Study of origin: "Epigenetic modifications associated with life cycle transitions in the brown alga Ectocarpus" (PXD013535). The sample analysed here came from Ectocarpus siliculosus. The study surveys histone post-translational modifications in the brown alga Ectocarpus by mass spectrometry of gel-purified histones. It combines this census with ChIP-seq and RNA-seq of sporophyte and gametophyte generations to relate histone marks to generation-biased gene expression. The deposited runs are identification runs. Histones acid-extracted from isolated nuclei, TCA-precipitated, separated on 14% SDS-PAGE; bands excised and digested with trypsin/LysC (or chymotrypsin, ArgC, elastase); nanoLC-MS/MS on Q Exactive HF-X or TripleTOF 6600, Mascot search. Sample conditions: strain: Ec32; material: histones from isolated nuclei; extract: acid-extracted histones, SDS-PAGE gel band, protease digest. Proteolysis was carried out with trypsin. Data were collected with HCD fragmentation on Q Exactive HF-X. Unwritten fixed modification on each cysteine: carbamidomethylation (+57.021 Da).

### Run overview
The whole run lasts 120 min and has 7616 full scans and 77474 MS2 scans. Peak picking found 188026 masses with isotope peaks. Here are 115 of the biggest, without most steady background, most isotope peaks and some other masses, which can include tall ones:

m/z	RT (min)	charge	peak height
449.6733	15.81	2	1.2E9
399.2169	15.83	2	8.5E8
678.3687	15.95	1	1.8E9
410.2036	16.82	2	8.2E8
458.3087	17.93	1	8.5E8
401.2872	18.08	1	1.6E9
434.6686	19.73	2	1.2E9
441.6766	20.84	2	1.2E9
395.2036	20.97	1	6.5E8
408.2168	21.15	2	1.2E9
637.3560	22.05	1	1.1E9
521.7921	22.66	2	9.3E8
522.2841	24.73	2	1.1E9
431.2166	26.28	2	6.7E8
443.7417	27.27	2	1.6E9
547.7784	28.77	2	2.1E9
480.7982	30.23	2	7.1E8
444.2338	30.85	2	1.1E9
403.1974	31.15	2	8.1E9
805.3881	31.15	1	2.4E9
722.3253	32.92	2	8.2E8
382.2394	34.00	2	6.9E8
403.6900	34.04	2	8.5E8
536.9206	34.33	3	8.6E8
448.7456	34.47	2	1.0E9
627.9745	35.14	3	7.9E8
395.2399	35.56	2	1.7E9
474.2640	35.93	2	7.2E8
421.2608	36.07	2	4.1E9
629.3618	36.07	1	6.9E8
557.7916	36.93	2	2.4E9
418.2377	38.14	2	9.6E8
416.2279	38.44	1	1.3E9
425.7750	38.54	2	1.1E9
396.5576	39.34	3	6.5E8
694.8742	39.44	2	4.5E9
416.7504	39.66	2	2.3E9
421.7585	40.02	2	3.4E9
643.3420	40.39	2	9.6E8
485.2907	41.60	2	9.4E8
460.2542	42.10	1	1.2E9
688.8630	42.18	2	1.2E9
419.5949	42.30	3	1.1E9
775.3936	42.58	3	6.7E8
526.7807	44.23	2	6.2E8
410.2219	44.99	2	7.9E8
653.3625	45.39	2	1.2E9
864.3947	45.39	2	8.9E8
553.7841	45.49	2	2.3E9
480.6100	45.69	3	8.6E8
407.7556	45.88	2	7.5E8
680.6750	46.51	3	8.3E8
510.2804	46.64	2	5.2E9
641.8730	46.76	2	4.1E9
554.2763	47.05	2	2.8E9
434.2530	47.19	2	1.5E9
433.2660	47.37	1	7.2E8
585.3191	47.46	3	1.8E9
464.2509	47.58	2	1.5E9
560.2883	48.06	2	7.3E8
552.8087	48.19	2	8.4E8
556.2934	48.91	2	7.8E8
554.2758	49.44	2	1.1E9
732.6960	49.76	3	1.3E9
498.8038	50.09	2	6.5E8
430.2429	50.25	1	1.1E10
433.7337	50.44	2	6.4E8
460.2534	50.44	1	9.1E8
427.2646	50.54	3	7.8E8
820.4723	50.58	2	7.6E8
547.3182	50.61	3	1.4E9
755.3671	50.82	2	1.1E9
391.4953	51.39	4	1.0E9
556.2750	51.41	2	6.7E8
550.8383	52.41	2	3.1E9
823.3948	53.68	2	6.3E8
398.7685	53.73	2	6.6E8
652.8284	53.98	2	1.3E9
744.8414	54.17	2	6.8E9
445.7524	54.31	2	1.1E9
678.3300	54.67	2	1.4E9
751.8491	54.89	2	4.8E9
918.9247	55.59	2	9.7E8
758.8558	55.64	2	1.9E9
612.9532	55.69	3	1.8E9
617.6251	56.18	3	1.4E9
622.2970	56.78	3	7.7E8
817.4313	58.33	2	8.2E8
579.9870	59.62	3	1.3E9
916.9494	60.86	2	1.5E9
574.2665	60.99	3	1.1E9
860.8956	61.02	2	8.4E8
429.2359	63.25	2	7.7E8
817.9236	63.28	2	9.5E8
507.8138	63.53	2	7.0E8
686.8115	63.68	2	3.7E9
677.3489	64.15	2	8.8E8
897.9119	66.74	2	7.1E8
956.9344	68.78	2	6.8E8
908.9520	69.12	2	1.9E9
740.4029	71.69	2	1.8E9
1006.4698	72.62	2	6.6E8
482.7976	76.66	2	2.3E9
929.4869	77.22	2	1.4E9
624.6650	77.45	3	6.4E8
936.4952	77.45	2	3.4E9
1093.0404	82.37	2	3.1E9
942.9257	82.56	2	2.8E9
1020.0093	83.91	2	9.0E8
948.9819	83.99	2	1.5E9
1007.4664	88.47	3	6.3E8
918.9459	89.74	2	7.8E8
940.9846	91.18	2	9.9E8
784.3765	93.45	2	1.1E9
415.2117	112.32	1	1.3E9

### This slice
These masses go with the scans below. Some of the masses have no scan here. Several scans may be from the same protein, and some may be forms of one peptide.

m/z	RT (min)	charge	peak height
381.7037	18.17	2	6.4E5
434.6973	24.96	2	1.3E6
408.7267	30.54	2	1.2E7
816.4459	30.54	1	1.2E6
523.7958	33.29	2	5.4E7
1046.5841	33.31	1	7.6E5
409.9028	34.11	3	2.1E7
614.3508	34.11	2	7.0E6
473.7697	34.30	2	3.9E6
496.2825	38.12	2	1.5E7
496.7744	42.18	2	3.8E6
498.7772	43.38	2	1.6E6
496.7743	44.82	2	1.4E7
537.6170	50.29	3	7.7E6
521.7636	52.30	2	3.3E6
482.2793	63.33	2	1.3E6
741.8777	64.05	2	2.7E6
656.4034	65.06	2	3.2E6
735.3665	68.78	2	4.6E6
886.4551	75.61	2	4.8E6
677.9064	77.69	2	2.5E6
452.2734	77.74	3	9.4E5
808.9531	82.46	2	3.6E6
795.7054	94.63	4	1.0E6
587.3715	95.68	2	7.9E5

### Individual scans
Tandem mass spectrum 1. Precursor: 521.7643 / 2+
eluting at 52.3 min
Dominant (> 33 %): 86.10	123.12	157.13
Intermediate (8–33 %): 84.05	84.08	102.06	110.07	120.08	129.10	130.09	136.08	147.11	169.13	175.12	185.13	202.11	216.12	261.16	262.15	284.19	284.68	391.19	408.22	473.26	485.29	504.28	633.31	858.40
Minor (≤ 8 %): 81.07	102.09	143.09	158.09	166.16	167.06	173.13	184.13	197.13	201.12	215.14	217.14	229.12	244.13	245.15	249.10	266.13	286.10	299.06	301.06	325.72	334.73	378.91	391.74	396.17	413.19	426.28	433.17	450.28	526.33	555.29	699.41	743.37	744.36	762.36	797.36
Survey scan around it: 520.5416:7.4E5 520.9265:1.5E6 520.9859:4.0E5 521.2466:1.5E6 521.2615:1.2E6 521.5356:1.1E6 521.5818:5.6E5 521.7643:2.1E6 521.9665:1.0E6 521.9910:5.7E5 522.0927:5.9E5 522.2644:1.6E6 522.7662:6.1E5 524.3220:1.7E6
Assignment: AIDSTFFNK (confidence 99%)
Protein: Zeaxanthin epoxidase, chloroplast (ZEP, D7G5I9)
Fragment assignments: 147.11 [y1 +K]; 261.16 [y2 +N]; 408.22 [y3 +F]; 555.29 [y4 +F]; 743.37 [y6 +ST]; 858.40 [y7 +D]; 185.13 [b2 +AI]; 129.10 [y1-H2O]; 130.09 [y1-NH3]; 244.13 [y2-NH3]; 391.19 [y3-NH3]; 157.13 [a2]; 84.08 [Imm-K-NH3]; 86.10 [Imm-L/I]; 120.08 [Imm-F]

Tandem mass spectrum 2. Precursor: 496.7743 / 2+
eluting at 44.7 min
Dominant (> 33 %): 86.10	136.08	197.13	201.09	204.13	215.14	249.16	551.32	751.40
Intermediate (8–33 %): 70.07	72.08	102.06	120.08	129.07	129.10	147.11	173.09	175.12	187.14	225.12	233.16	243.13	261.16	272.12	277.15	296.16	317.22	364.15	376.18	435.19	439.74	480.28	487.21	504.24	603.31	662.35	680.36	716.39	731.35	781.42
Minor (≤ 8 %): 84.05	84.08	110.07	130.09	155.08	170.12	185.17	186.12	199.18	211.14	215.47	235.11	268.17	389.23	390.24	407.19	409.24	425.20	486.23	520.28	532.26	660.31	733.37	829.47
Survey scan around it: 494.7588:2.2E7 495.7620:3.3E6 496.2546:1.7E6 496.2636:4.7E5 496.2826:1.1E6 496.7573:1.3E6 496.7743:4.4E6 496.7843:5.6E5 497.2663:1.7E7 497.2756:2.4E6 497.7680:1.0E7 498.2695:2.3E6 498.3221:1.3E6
Assignment: YLLVQN[Deamidated]GGK (confidence 99%)
Protein: Uncharacterized protein (Esi_0293_0017, D8LKD4)
Fragment assignments: 147.11 [y1 +K]; 204.13 [y2 +G]; 261.16 [y3 +G]; 376.18 [y4 +N[Deamidated]]; 504.24 [y5 +Q]; 603.31 [y6 +V]; 716.39 [y7 +L]; 829.47 [y8 +L]; 277.15 [b2 +YL]; 390.24 [b3 +L]; 129.10 [y1-H2O]; 130.09 [y1-NH3]; 186.12 [y2-H2O]; 487.21 [y5-NH3]; 249.16 [a2]; 72.08 [Imm-V]; 84.05 [Imm-Q-NH3]; 84.08 [Imm-K-NH3]; 86.10 [Imm-L/I]; 136.08 [Imm-Y]

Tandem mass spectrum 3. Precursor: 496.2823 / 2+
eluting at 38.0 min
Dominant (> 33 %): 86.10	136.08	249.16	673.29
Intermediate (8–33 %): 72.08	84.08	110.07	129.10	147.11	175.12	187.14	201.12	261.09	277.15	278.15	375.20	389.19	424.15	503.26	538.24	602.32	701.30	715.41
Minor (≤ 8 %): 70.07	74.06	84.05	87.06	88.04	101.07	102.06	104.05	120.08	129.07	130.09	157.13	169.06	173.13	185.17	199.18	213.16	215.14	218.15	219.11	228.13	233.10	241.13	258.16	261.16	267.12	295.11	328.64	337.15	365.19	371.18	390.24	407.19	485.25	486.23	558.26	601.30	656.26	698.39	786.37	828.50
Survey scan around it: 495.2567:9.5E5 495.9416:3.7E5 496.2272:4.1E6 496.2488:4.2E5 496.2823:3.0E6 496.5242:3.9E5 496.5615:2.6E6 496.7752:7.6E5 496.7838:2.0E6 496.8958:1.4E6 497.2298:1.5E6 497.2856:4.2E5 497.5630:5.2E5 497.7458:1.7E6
Relative to scan 2, this peptide measures about 0.98 Da lighter. The peaks in common include that scan's b2, b3, y1 and y3. Shifted by that mass: that scan's y4 to 375.20, y5 to 503.26, y6 to 602.32, y7 to 715.41, y8 to 828.50.
Assignment: YLLVQNGGK (confidence 99%)
Protein: Uncharacterized protein (Esi_0293_0017, D8LKD4)
Fragment assignments: 147.11 [y1 +K]; 261.16 [y3 +GG]; 375.20 [y4 +N]; 503.26 [y5 +Q]; 602.32 [y6 +V]; 715.41 [y7 +L]; 828.50 [y8 +L]; 277.15 [b2 +YL]; 390.24 [b3 +L]; 129.10 [y1-H2O]; 130.09 [y1-NH3]; 486.23 [y5-NH3]; 249.16 [a2]; 185.17 [internal LV-CO]; 213.16 [internal LV]; 228.13 [internal VQ]; 72.08 [Imm-V]; 84.05 [Imm-Q-NH3]; 84.08 [Imm-K-NH3]; 86.10 [Imm-L/I]; 87.06 [Imm-N]; 101.07 [Imm-Q]; 136.08 [Imm-Y]
Probable co-eluting peptide: TREGNDLYMEMK (3+), giving 258.16 [b2]; 278.15 [y2]; 407.19 [y3]; 538.24 [y4]; 558.26 [b5]; 673.29 [b6]; 701.30 [y5]; 786.37 [b7]

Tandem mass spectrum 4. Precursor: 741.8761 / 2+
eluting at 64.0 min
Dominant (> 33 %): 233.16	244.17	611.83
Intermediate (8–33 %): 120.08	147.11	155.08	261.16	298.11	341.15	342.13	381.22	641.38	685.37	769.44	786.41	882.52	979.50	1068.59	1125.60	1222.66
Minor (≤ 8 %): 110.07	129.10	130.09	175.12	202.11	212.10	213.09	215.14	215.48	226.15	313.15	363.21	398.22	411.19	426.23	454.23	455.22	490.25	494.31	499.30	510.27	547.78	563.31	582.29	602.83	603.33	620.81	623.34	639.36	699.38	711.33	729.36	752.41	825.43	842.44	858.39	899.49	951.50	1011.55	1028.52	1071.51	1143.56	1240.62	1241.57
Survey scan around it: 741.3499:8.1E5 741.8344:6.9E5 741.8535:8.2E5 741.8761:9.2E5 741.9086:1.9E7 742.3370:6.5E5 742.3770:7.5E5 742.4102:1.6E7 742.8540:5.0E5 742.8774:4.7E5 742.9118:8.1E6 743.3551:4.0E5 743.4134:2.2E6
Assignment: ELPDEISAENPLR (confidence 90%)
Protein: Zeaxanthin epoxidase, chloroplast (ZEP, D7G5I9)
Fragment assignments: 175.12 [y1 +R]; 499.30 [y4 +NPL]; 699.38 [y6 +AE]; 786.41 [y7 +S]; 899.49 [y8 +I]; 1028.52 [y9 +E]; 1143.56 [y10 +D]; 1240.62 [y11 +P]; 620.81 [y11²⁺]; 455.22 [b4]; 215.14 [a2]
Probable co-eluting peptide: IFPGGEIQFLHPK (2+), giving 147.11 [y1]; 244.17 [y2]; 261.16 [b2]; 381.22 [y3]; 494.31 [y4]; 641.38 [y5]; 769.44 [y6]; 842.44 [b8]; 882.52 [y7]; 1068.59 [y9]; 1125.60 [y10]; 1222.66 [y11]

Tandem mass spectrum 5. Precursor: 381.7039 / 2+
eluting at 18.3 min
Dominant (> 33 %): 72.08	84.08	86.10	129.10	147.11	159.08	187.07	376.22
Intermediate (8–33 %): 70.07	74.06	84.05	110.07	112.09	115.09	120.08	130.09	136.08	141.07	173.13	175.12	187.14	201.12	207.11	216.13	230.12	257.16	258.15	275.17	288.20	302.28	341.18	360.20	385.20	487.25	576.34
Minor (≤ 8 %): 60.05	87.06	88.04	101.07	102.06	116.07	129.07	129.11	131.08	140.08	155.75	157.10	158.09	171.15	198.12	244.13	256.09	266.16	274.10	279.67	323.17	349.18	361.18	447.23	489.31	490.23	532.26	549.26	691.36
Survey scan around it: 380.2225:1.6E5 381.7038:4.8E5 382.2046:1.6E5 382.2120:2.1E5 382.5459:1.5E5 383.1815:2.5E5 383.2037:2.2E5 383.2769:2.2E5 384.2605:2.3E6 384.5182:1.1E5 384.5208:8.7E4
Assignment: ADSITQK (confidence 99%)
Protein: Uncharacterized protein (Esi_0293_0017, D8LKD4)
Fragment assignments: 147.11 [y1 +K]; 275.17 [y2 +Q]; 376.22 [y3 +T]; 489.31 [y4 +I]; 576.34 [y5 +S]; 691.36 [y6 +D]; 187.07 [b2 +AD]; 274.10 [b3 +S]; 129.10 [y1-H2O]; 130.09 [y1-NH3]; 257.16 [y2-H2O]; 258.15 [y2-NH3]; 279.67 [y5-H2O²⁺]; 256.09 [b3-H2O]; 159.08 [a2]; 60.05 [Imm-S]; 74.06 [Imm-T]; 84.05 [Imm-Q-NH3]; 84.08 [Imm-K-NH3]; 86.10 [Imm-L/I]; 88.04 [Imm-D]; 101.07 [Imm-Q]

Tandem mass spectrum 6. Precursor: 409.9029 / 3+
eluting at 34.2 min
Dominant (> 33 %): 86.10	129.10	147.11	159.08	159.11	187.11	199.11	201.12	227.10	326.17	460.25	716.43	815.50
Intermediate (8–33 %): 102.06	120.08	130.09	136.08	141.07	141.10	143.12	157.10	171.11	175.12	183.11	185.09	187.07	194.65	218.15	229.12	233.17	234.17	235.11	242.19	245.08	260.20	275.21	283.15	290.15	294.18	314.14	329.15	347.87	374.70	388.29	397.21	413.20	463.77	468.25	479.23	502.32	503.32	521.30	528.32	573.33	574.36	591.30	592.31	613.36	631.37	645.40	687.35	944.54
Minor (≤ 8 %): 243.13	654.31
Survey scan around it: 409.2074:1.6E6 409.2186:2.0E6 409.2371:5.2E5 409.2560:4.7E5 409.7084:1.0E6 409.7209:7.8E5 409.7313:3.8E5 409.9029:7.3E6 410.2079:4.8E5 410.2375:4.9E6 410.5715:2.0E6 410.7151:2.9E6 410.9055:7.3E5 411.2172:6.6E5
Assignment: VSPEVAAADLKK (confidence 99%)
Protein: Uncharacterized protein (Esi_0293_0017, D8LKD4)
Fragment assignments: 147.11 [y1 +K]; 275.21 [y2 +K]; 388.29 [y3 +L]; 194.65 [y3²⁺]; 503.32 [y4 +D]; 574.36 [y5 +A]; 645.40 [y6 +A]; 716.43 [y7 +A]; 815.50 [y8 +V]; 944.54 [y9 +E]; 521.30 [y10²⁺ +P]; 347.87 [y10³⁺]; 187.11 [b2 +VS]; 413.20 [b4 +PE]; 129.10 [y1-H2O]; 130.09 [y1-NH3]; 463.77 [y9-H2O²⁺]; 159.11 [a2]; 314.14 [internal SPE]; 326.17 [internal PEV]; 329.15 [internal AAAD]; 468.25 [internal PEVAA]; 86.10 [Imm-L/I]; 102.06 [Imm-E]

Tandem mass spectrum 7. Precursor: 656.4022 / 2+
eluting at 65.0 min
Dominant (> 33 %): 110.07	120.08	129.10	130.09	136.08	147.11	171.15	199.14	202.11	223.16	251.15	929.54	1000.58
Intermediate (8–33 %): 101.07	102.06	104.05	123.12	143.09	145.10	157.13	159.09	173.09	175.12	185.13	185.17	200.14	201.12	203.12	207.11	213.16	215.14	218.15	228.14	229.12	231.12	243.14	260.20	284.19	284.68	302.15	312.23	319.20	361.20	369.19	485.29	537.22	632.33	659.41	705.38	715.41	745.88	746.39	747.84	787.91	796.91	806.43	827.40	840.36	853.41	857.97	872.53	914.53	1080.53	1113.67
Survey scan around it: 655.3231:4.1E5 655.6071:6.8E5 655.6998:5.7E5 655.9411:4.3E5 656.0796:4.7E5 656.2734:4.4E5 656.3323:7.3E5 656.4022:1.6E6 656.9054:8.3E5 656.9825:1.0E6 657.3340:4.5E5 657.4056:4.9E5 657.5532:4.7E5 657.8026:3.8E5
Assignment: VVIAGGGVGGLLTAK (confidence 99%)
Protein: Zeaxanthin epoxidase, chloroplast (ZEP, D7G5I9)
Fragment assignments: 147.11 [y1 +K]; 218.15 [y2 +A]; 319.20 [y3 +T]; 659.41 [y7]; 872.53 [y10 +GGV]; 929.54 [y11 +G]; 1000.58 [y12 +A]; 1113.67 [y13 +I]; 199.14 [b2 +VV]; 312.23 [b3 +I]; 129.10 [y1-H2O]; 130.09 [y1-NH3]; 200.14 [y2-H2O]; 201.12 [y2-NH3]; 171.15 [a2]; 228.14 [internal GGL]

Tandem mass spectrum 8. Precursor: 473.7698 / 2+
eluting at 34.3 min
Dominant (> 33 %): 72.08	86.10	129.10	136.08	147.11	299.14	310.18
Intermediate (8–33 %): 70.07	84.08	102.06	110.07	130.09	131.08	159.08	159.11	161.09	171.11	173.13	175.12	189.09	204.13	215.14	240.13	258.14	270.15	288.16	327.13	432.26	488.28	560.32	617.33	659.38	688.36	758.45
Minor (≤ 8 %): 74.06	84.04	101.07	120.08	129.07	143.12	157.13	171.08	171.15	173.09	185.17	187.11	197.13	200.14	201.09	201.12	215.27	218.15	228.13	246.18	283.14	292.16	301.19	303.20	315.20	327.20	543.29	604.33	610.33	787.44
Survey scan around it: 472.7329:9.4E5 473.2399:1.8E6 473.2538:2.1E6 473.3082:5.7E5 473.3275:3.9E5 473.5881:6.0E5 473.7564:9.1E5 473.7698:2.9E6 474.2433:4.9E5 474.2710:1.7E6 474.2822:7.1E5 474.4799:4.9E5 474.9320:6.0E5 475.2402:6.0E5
Assignment: TSVVQGLSR (confidence 99%)
Protein: Zeaxanthin epoxidase, chloroplast (ZEP, D7G5I9)
Fragment assignments: 175.12 [y1 +R]; 432.26 [y4 +GLS]; 560.32 [y5 +Q]; 659.38 [y6 +V]; 758.45 [y7 +V]; 189.09 [b2 +TS]; 288.16 [b3 +V]; 543.29 [y5-NH3]; 171.08 [b2-H2O]; 270.15 [b3-H2O]; 74.06 [a1]; 161.09 [a2]; 327.20 [internal VVQ]; 72.08 [Imm-V]; 84.04 [Imm-Q-NH3]; 86.10 [Imm-L/I]; 101.07 [Imm-Q]
Probable co-eluting peptide: ASVAEAIER (2+), giving 159.08 [b2]; 258.14 [b3]; 488.28 [y4]; 617.33 [y5]; 688.36 [y6]

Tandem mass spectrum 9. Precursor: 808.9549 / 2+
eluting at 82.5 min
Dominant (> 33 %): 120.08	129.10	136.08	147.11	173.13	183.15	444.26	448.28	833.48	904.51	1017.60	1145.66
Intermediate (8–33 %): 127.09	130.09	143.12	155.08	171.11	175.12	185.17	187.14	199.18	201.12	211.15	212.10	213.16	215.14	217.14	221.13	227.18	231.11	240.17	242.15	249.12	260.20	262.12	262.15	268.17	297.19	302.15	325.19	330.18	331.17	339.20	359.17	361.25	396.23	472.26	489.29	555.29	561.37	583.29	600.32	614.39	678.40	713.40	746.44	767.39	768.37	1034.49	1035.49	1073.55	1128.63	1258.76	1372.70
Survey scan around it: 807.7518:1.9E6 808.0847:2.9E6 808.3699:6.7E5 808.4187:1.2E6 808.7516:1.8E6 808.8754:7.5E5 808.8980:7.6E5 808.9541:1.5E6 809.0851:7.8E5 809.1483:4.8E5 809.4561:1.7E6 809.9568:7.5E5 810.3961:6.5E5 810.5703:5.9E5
Assignment: FGGPIQLASNALSTIK (confidence 99%)
Protein: Zeaxanthin epoxidase, chloroplast (ZEP, D7G5I9)
Fragment assignments: 147.11 [y1 +K]; 260.20 [y2 +I]; 361.25 [y3 +T]; 448.28 [y4 +S]; 746.44 [y7 +NAL]; 833.48 [y8 +S]; 904.51 [y9 +A]; 1017.60 [y10 +L]; 1145.66 [y11 +Q]; 678.40 [y13²⁺ +PI]; 262.12 [b3 +FGG]; 359.17 [b4 +P]; 472.26 [b5 +I]; 600.32 [b6 +Q]; 713.40 [b7 +L]; 129.10 [y1-H2O]; 130.09 [y1-NH3]; 614.39 [y6-H2O]; 1128.63 [y11-NH3]; 583.29 [b6-NH3]; 444.26 [a5]; 127.09 [internal GP-CO]; 155.08 [internal GP]; 173.13 [internal LS-CO]; 183.15 [internal PI-CO]; 187.14 [internal TI-CO]; 201.12 [internal LS]; 211.15 [internal PI]; 212.10 [internal GGP]; 215.14 [internal TI]; 242.15 [internal IQ]; 268.17 [internal GPI]; 325.19 [internal GGPI]; 339.20 [internal PIQ]; 396.23 [internal GPIQ]; 120.08 [Imm-F]

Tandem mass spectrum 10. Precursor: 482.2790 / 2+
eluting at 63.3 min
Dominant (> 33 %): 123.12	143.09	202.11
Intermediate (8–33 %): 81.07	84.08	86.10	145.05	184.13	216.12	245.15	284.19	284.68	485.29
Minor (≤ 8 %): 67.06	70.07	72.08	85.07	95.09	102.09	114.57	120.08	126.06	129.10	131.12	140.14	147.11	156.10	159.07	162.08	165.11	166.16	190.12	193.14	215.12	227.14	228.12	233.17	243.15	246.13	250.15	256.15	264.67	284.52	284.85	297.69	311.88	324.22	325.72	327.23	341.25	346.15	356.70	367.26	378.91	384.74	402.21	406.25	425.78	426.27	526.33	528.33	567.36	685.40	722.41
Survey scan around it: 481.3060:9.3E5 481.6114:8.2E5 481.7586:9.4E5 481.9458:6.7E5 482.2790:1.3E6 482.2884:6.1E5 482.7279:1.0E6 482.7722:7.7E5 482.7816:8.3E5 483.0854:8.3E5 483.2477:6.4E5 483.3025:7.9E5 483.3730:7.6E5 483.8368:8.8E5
Assignment: LQDLFSIK (confidence 90%)
Protein: Uncharacterized protein (Esi_0293_0017, D8LKD4)
Fragment assignments: 147.11 [y1 +K]; 722.41 [y6]; 129.10 [y1-H2O]; 84.08 [Imm-K-NH3]; 86.10 [Imm-L/I]; 120.08 [Imm-F]

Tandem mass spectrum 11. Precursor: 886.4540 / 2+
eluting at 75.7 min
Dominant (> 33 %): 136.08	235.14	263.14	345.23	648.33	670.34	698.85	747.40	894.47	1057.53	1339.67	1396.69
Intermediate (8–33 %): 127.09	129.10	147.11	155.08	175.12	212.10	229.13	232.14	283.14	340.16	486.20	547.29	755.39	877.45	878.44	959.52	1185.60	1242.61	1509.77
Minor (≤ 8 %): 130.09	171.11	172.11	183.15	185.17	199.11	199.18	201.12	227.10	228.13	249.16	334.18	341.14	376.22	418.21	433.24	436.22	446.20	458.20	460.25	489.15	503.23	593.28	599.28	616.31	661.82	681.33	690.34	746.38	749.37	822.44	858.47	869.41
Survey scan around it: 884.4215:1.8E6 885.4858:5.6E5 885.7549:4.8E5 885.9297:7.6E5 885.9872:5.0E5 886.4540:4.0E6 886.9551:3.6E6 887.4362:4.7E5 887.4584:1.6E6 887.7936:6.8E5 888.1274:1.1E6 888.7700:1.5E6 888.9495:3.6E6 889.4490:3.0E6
Assignment: VYIGPGQYFVTSDIGR (confidence 99%)
Protein: Zeaxanthin epoxidase, chloroplast (ZEP, D7G5I9)
Fragment assignments: 175.12 [y1 +R]; 232.14 [y2 +G]; 345.23 [y3 +I]; 460.25 [y4 +D]; 547.29 [y5 +S]; 648.33 [y6 +T]; 747.40 [y7 +V]; 894.47 [y8 +F]; 1057.53 [y9 +Y]; 1185.60 [y10 +Q]; 1242.61 [y11 +G]; 1339.67 [y12 +P]; 670.34 [y12²⁺]; 1396.69 [y13 +G]; 698.85 [y13²⁺]; 1509.77 [y14 +I]; 755.39 [y14²⁺]; 263.14 [b2 +VY]; 376.22 [b3 +I]; 433.24 [b4 +G]; 878.44 [b8]; 661.82 [y12-NH3²⁺]; 690.34 [y13-NH3²⁺]; 746.38 [y14-H2O²⁺]; 235.14 [a2]; 877.45 [parent-H2O²⁺]; 127.09 [internal GP-CO]; 155.08 [internal GP]; 171.11 [internal IG]; 201.12 [internal VT]; 212.10 [internal GPG]; 283.14 [internal PGQ]; 334.18 [internal YIG]; 340.16 [internal GPGQ]; 446.20 [internal PGQY]; 593.28 [internal PGQYF]; 136.08 [Imm-Y]

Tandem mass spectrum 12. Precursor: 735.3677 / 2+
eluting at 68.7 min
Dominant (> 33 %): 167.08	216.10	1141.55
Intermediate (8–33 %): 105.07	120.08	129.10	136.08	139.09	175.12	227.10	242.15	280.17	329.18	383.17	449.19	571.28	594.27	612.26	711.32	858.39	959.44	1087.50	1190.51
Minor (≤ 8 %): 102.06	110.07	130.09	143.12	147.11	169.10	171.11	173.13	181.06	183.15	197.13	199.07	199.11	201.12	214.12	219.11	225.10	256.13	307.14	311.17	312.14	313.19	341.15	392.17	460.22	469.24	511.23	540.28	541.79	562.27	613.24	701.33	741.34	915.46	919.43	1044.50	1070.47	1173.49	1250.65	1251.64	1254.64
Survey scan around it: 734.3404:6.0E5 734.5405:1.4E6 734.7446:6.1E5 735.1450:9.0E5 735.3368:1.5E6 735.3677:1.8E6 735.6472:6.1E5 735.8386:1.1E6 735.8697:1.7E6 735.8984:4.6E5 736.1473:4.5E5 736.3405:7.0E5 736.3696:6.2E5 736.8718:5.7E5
Assignment: SQIPETLESFYR (confidence 99%)
Protein: Zeaxanthin epoxidase, chloroplast (ZEP, D7G5I9)
Fragment assignments: 175.12 [y1 +R]; 701.33 [y5]; 915.46 [y7 +TL]; 1044.50 [y8 +E]; 1141.55 [y9 +P]; 571.28 [y9²⁺]; 1254.64 [y10 +I]; 216.10 [b2 +SQ]; 329.18 [b3 +I]; 562.27 [y9-H2O²⁺]; 199.07 [b2-NH3]; 311.17 [b3-H2O]; 102.06 [Imm-E]; 120.08 [Imm-F]; 136.08 [Imm-Y]

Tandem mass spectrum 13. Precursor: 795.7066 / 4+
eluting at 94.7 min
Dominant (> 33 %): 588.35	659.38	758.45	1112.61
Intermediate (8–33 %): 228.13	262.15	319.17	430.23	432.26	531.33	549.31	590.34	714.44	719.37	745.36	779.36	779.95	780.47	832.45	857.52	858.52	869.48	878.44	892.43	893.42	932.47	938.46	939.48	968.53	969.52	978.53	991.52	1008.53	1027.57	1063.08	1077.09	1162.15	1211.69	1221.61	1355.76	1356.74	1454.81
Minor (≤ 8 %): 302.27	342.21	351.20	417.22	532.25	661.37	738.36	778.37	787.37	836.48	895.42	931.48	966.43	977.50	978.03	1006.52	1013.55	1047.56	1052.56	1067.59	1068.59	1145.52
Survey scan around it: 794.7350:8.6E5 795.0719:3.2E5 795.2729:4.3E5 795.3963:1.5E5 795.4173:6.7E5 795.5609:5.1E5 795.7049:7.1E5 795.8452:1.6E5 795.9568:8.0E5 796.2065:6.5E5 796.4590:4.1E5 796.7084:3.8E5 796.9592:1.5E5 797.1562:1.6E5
Assignment: AAGGLSTVGSVKDLVVENKEVVAVVVAGVIGSR (confidence 90%)
Protein: Uncharacterized protein (Esi_0293_0017, D8LKD4)
Fragment assignments: 262.15 [y2 +SR]; 319.17 [y3 +G]; 432.26 [y4 +I]; 531.33 [y5 +V]; 588.35 [y6 +G]; 659.38 [y7 +A]; 758.45 [y8 +V]; 857.52 [y9 +V]; 1355.76 [b15]; 1454.81 [b16 +V]; 978.03 [b20²⁺]; 1027.57 [b21²⁺ +V]; 1077.09 [b22²⁺ +V]; 1112.61 [b23²⁺ +A]; 1162.15 [b24²⁺ +V]; 1211.69 [b25²⁺ +V]; 969.52 [b20-NH3²⁺]; 1068.59 [b22-NH3²⁺]; 228.13 [internal GGL]; 430.23 [internal SVKD]; 978.53 [b20²⁺ iso1]

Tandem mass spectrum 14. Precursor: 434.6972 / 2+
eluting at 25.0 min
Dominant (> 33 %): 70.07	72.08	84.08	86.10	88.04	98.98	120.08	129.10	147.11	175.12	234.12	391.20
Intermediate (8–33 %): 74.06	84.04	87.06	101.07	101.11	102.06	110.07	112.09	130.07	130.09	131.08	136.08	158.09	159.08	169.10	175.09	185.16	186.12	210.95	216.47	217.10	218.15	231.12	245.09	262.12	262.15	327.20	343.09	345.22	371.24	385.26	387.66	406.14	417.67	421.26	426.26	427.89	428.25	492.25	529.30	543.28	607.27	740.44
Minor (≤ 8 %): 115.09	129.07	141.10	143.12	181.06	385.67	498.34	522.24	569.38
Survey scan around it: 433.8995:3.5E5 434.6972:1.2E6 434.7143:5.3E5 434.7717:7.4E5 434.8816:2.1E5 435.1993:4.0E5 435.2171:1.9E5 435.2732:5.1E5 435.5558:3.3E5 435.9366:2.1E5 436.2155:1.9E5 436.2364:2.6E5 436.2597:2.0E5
Assignment: NFDTPM[Oxidation]K (confidence 70%); something else (confidence 30%)
Protein: Zeaxanthin epoxidase, chloroplast (ZEP, D7G5I9), if the peptide is right
Fragment assignments: 147.11 [y1 +K]; 391.20 [y3 +PM[Oxidation]]; 492.25 [y4 +T]; 607.27 [y5 +D]; 262.12 [b2 +NF]; 129.10 [y1-H2O]; 130.09 [y1-NH3]; 327.20 [y3-CH4SO]; 428.25 [y4-CH4SO]; 543.28 [y5-CH4SO]; 245.09 [b2-NH3]; 87.06 [a1]; 234.12 [a2]; 70.07 [Imm-P]; 74.06 [Imm-T]; 84.08 [Imm-K-NH3]; 88.04 [Imm-D]; 101.11 [Imm-K]; 120.08 [Imm-F]
Probable co-eluting peptide: KGNALPLR (2+), giving 175.12 [y1]; 186.12 [b2]; 385.26 [y3]; 498.34 [y4]; 569.38 [y5]; 740.44 [y7]

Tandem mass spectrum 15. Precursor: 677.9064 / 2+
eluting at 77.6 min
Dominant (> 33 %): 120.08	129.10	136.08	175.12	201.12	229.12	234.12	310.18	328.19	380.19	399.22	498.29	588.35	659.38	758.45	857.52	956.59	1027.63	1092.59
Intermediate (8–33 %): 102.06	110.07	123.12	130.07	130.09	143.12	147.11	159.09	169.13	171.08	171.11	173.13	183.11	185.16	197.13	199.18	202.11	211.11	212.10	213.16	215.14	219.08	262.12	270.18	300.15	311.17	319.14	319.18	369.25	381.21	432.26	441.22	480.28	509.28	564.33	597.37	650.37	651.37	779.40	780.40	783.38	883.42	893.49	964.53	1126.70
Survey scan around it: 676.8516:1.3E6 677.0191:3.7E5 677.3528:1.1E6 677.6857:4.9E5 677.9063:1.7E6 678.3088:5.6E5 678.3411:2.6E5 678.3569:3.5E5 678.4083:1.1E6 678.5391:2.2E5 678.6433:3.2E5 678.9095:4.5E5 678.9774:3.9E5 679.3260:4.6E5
Relative to scan 13, the neutral mass is about 1825.00 Da lighter. The peaks in common include scan 13's y4, y6, y7, y8 and y9.
Assignment: EVVAVVVAGVIGSR (confidence 99%)
Protein: Uncharacterized protein (Esi_0293_0017, D8LKD4)
Fragment assignments: 175.12 [y1 +R]; 432.26 [y4 +IGS]; 588.35 [y6 +GV]; 659.38 [y7 +A]; 758.45 [y8 +V]; 857.52 [y9 +V]; 956.59 [y10 +V]; 1027.63 [y11 +A]; 1126.70 [y12 +V]; 229.12 [b2 +EV]; 328.19 [b3 +V]; 399.22 [b4 +A]; 498.29 [b5 +V]; 597.37 [b6 +V]; 211.11 [b2-H2O]; 310.18 [b3-H2O]; 381.21 [b4-H2O]; 480.28 [b5-H2O]; 102.06 [a1]; 201.12 [a2]; 143.12 [internal VA-CO]; 171.11 [internal VA]; 185.16 [internal VI-CO]; 213.16 [internal VI]; 270.18 [internal VVA]; 369.25 [internal VVAV]

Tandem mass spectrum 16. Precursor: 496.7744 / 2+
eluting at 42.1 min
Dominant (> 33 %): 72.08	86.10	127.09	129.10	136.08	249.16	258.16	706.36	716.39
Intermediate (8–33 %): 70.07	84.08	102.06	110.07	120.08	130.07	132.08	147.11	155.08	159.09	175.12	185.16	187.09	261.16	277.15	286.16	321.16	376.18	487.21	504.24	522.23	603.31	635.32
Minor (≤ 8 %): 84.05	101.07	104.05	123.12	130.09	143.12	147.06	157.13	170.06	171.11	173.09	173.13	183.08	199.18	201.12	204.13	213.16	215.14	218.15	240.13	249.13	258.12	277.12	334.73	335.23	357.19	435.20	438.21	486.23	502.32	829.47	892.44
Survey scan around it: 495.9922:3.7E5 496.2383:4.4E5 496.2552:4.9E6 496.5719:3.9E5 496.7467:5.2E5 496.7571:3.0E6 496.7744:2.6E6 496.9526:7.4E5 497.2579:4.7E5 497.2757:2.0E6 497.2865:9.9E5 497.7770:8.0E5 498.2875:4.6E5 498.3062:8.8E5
Same precursor as scan 2, but 3 min earlier. Shared peaks include that scan's y1, y2, y3, y4, y5, y6, y7 and y8.
Assignment: YLLVQN[Deamidated]GGK (confidence 99%)
Protein: Uncharacterized protein (Esi_0293_0017, D8LKD4)
Fragment assignments: 147.11 [y1 +K]; 204.13 [y2 +G]; 261.16 [y3 +G]; 376.18 [y4 +N[Deamidated]]; 504.24 [y5 +Q]; 603.31 [y6 +V]; 716.39 [y7 +L]; 829.47 [y8 +L]; 277.15 [b2 +YL]; 129.10 [y1-H2O]; 130.09 [y1-NH3]; 487.21 [y5-NH3]; 249.16 [a2]; 185.16 [internal LV-CO]; 213.16 [internal LV]; 72.08 [Imm-V]; 84.05 [Imm-Q-NH3]; 84.08 [Imm-K-NH3]; 86.10 [Imm-L/I]; 101.07 [Imm-Q]; 136.08 [Imm-Y]

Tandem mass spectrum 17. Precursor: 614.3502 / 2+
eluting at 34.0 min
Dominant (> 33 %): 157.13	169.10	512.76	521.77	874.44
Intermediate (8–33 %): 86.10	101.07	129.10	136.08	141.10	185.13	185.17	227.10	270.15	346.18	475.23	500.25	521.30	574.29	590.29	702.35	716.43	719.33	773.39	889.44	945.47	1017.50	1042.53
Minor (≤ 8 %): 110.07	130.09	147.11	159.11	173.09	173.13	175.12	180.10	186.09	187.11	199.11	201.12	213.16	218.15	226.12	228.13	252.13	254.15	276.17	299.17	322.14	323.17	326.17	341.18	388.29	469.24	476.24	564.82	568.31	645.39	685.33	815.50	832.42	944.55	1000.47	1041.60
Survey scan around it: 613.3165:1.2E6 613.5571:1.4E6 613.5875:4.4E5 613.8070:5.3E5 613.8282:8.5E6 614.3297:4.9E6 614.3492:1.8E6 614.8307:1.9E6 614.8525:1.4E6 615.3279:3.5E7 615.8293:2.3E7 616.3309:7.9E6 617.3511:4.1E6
Same neutral mass as scan 6, in a different charge state and at about the same time. Shared peaks include that scan's b2, y1, y3, y6, y7, y8, y9 and y10²⁺.
Assignment: VSPEVAAADLKK (confidence 99%)
Protein: Uncharacterized protein (Esi_0293_0017, D8LKD4)
Fragment assignments: 147.11 [y1 +K]; 388.29 [y3 +LK]; 645.39 [y6 +AAD]; 716.43 [y7 +A]; 815.50 [y8 +V]; 944.55 [y9 +E]; 1041.60 [y10 +P]; 521.30 [y10²⁺]; 564.82 [y11²⁺ +S]; 187.11 [b2 +VS]; 129.10 [y1-H2O]; 130.09 [y1-NH3]; 169.10 [b2-H2O]; 159.11 [a2]; 86.10 [Imm-L/I]
Probable co-eluting peptide: AIPATAQVEGGGR (2+), giving 175.12 [y1]; 185.13 [b2]; 346.18 [y4]; 475.23 [y5]; 574.29 [y6]; 702.35 [y7]; 773.39 [y8]; 874.44 [y9]; 945.47 [y10]; 1042.53 [y11]

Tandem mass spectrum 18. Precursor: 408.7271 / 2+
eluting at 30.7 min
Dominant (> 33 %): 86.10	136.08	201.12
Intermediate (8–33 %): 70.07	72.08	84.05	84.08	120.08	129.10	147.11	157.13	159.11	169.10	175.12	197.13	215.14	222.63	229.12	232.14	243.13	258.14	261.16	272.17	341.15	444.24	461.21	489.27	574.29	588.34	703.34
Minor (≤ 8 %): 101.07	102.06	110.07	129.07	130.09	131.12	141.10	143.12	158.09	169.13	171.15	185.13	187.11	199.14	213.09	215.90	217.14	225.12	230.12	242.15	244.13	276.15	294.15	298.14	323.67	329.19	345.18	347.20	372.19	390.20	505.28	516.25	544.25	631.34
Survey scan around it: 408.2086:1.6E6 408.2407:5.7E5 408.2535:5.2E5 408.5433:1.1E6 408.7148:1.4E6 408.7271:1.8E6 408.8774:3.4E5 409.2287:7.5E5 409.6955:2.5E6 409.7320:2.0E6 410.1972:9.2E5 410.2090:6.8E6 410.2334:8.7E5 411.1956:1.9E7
Assignment: DLVVENK (confidence 85%); something else (confidence 15%)
Protein: Uncharacterized protein (Esi_0293_0017, D8LKD4)
Fragment assignments: 147.11 [y1 +K]; 261.16 [y2 +N]; 390.20 [y3 +E]; 489.27 [y4 +V]; 588.34 [y5 +V]; 229.12 [b2 +DL]; 129.10 [y1-H2O]; 130.09 [y1-NH3]; 244.13 [y2-NH3]; 372.19 [y3-H2O]; 201.12 [a2]; 72.08 [Imm-V]; 84.05 [Imm-E-H2O]; 84.08 [Imm-K-NH3]; 86.10 [Imm-L/I]; 102.06 [Imm-E]

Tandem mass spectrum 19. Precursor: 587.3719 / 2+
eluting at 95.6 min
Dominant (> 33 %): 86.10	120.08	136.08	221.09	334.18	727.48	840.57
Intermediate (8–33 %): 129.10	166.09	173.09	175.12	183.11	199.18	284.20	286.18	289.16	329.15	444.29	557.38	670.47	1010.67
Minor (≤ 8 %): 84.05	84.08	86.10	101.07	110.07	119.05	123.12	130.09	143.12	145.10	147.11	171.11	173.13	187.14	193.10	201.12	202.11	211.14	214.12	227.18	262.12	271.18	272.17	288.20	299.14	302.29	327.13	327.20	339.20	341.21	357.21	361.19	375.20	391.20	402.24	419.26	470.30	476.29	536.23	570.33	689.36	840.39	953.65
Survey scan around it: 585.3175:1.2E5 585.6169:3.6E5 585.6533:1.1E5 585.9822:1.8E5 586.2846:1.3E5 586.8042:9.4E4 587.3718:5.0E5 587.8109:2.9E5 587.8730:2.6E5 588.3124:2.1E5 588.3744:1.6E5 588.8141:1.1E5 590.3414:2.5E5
Assignment: YGLLGLLGVIR (confidence 99%)
Protein: NOT2/NOT3/NOT5 C-terminal domain-containing protein (Esi_0073_0041, D7G690)
Fragment assignments: 175.12 [y1 +R]; 288.20 [y2 +I]; 444.29 [y4 +GV]; 557.38 [y5 +L]; 670.47 [y6 +L]; 727.48 [y7 +G]; 840.57 [y8 +L]; 953.65 [y9 +L]; 1010.67 [y10 +G]; 221.09 [b2 +YG]; 334.18 [b3 +L]; 271.18 [y2-NH3]; 193.10 [a2]; 143.12 [internal GL-CO]; 171.11 [internal GL]; 199.18 [internal LL-CO]; 227.18 [internal LL]; 284.20 [internal GLL]; 86.10 [Imm-L/I]; 136.08 [Imm-Y]

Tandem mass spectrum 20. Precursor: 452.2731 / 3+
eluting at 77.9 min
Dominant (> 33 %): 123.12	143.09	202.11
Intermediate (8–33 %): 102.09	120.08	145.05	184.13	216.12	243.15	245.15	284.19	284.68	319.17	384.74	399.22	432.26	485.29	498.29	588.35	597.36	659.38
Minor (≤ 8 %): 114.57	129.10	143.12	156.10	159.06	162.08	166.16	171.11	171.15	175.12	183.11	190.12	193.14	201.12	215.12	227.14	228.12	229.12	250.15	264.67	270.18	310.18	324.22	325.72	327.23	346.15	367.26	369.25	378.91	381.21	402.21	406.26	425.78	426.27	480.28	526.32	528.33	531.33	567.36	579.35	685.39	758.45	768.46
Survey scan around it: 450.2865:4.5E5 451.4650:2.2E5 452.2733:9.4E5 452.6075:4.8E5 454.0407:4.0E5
The same neutral mass as scan 15, in a different charge state and at about the same time. The peaks in common include that scan's b4, b5, b6, y1, y4, y6, y7 and y8.
Assignment: EVVAVVVAGVIGSR (confidence 99%)
Protein: Uncharacterized protein (Esi_0293_0017, D8LKD4)
Fragment assignments: 175.12 [y1 +R]; 319.17 [y3 +GS]; 432.26 [y4 +I]; 531.33 [y5 +V]; 588.35 [y6 +G]; 659.38 [y7 +A]; 758.45 [y8 +V]; 229.12 [b2 +EV]; 399.22 [b4 +VA]; 498.29 [b5 +V]; 597.36 [b6 +V]; 310.18 [b3-H2O]; 381.21 [b4-H2O]; 480.28 [b5-H2O]; 579.35 [b6-H2O]; 201.12 [a2]; 270.18 [internal VVA]; 369.25 [internal VVAV]

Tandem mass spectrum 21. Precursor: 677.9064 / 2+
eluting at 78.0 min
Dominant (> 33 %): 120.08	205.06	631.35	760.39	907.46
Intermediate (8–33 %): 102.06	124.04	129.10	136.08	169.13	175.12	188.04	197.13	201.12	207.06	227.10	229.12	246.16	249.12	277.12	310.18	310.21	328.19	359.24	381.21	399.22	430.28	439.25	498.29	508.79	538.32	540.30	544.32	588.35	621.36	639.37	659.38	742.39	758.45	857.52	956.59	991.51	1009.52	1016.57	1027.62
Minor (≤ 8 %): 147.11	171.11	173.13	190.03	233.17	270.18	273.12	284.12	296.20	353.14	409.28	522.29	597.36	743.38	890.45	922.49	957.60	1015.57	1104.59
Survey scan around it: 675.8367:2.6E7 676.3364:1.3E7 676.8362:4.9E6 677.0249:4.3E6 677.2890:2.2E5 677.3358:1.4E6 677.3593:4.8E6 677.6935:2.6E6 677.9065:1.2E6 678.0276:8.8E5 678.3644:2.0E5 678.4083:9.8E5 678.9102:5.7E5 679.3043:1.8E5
Same precursor as scan 15 and at about the same time. Recurring here: scan 15's b6, y1, y6, y7, y8, y9, y10 and y11.
Assignment: EVVAVVVAGVIGSR (confidence 99%)
Protein: Uncharacterized protein (Esi_0293_0017, D8LKD4)
Fragment assignments: 175.12 [y1 +R]; 588.35 [y6]; 659.38 [y7 +A]; 758.45 [y8 +V]; 857.52 [y9 +V]; 956.59 [y10 +V]; 1027.62 [y11 +A]; 229.12 [b2 +EV]; 328.19 [b3 +V]; 399.22 [b4 +A]; 498.29 [b5 +V]; 597.36 [b6 +V]; 310.18 [b3-H2O]; 381.21 [b4-H2O]; 102.06 [a1]; 201.12 [a2]; 270.18 [internal VVA]

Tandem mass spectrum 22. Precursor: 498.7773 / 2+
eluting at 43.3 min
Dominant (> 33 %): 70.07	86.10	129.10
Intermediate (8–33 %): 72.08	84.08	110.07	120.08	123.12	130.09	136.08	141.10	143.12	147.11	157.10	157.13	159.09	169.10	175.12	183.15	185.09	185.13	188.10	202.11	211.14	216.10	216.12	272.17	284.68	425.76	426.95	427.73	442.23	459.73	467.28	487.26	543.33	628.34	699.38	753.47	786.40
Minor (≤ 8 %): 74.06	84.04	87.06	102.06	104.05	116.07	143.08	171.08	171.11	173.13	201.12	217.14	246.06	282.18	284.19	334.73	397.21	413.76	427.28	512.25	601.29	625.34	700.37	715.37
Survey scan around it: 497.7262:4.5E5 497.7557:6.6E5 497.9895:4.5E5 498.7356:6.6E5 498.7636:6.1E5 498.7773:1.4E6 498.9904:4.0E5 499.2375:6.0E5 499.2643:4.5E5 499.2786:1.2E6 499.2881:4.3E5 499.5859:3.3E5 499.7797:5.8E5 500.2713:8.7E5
Assignment: SPLAGIGQ[Deamidated]PR (confidence 55%); LPALDPNTR (confidence 20%); something else (confidence 25%)
Different peptides fit this precursor.
Protein: Uncharacterized protein (Esi_0293_0017, D8LKD4), if the peptide is right
Fragment assignments, assuming the first: 175.12 [y1 +R]; 272.17 [y2 +P]; 628.34 [y6]; 699.38 [y7 +A]; 185.09 [b2 +SP]; 157.10 [a2]; 282.18 [internal PLA]; 397.21 [internal IGQ[Deamidated]P]; 70.07 [Imm-P]; 86.10 [Imm-L/I]

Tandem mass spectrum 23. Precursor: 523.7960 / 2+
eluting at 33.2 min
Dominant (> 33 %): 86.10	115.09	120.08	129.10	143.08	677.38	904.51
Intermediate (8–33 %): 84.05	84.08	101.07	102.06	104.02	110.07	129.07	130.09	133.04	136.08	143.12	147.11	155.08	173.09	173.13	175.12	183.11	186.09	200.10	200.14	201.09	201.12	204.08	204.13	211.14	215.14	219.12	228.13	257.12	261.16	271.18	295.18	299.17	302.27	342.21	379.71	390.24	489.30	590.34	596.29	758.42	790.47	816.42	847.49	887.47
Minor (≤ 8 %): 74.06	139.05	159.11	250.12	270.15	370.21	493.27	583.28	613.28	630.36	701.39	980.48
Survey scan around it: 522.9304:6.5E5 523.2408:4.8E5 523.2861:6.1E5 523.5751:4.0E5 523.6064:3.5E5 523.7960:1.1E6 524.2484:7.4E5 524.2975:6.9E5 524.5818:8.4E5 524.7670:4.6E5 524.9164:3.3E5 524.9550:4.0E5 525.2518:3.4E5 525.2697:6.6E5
Assignment: AAGGLSTVGSVK (confidence 99%)
Protein: Uncharacterized protein (Esi_0293_0017, D8LKD4)
Fragment assignments: 147.11 [y1 +K]; 390.24 [y4 +GSV]; 489.30 [y5 +V]; 677.38 [y7 +ST]; 790.47 [y8 +L]; 847.49 [y9 +G]; 904.51 [y10 +G]; 143.08 [b2 +AA]; 200.10 [b3 +G]; 257.12 [b4 +G]; 370.21 [b5 +L]; 129.10 [y1-H2O]; 130.09 [y1-NH3]; 115.09 [a2]; 342.21 [a5]; 101.07 [internal AG-CO]; 129.07 [internal AG]; 173.13 [internal LS-CO]; 183.11 [internal LS-H2O]; 186.09 [internal AGG]; 201.12 [internal LS]; 228.13 [internal GGL]; 299.17 [internal AGGL]; 74.06 [Imm-T]; 84.08 [Imm-K-NH3]; 86.10 [Imm-L/I]

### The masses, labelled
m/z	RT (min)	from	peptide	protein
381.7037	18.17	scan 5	ADSITQK	Uncharacterized protein (D8LKD4)
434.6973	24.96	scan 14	NFDTPM[Oxidation]K (uncertain)	ZEP, if the peptide is right
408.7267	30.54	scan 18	DLVVENK	Uncharacterized protein (D8LKD4)
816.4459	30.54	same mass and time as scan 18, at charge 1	DLVVENK	Uncharacterized protein (D8LKD4)
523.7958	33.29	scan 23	AAGGLSTVGSVK	Uncharacterized protein (D8LKD4)
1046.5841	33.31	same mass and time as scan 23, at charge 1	AAGGLSTVGSVK	Uncharacterized protein (D8LKD4)
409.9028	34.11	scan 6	VSPEVAAADLKK	Uncharacterized protein (D8LKD4)
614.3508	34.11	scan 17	VSPEVAAADLKK	Uncharacterized protein (D8LKD4)
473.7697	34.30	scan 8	TSVVQGLSR	ZEP
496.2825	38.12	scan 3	YLLVQNGGK	Uncharacterized protein (D8LKD4)
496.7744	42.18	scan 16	YLLVQN[Deamidated]GGK	Uncharacterized protein (D8LKD4)
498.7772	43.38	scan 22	SPLAGIGQ[Deamidated]PR (uncertain)	Uncharacterized protein (D8LKD4), if the peptide is right
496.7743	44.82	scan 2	YLLVQN[Deamidated]GGK	Uncharacterized protein (D8LKD4)
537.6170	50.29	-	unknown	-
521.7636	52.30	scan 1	AIDSTFFNK	ZEP
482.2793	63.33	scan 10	LQDLFSIK	Uncharacterized protein (D8LKD4)
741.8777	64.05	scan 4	ELPDEISAENPLR	ZEP
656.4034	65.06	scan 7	VVIAGGGVGGLLTAK	ZEP
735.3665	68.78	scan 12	SQIPETLESFYR	ZEP
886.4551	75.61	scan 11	VYIGPGQYFVTSDIGR	ZEP
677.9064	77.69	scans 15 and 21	EVVAVVVAGVIGSR	Uncharacterized protein (D8LKD4)
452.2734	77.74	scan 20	EVVAVVVAGVIGSR	Uncharacterized protein (D8LKD4)
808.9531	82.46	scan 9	FGGPIQLASNALSTIK	ZEP
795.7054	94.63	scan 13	AAGGLSTVGSVKDLVVENKEVVAVVVAGVIGSR	Uncharacterized protein (D8LKD4)
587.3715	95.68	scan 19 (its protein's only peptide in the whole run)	YGLLGLLGVIR	NOT2/NOT3/NOT5 C-terminal domain-containing protein (D7G690) (rests on one peptide)

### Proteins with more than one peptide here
- Scans 1, 4, 7, 8, 9, 11 and 12: 7 peptides of Zeaxanthin epoxidase, chloroplast (ZEP, D7G5I9). These scans cover residues 95-122, 143-167, 313-328, 436-447 and 453-461 of its 566 residues. Scan 14 may belong here too.
- Scans 2, 3, 5, 6, 10, 13, 15, 16, 17, 18, 20, 21 and 23: 8 peptides of Uncharacterized protein (Esi_0293_0017, D8LKD4). These scans cover residues 159-200, 232-243, 560-567 and 571-577 of its 700 residues. Scan 22 may belong here too.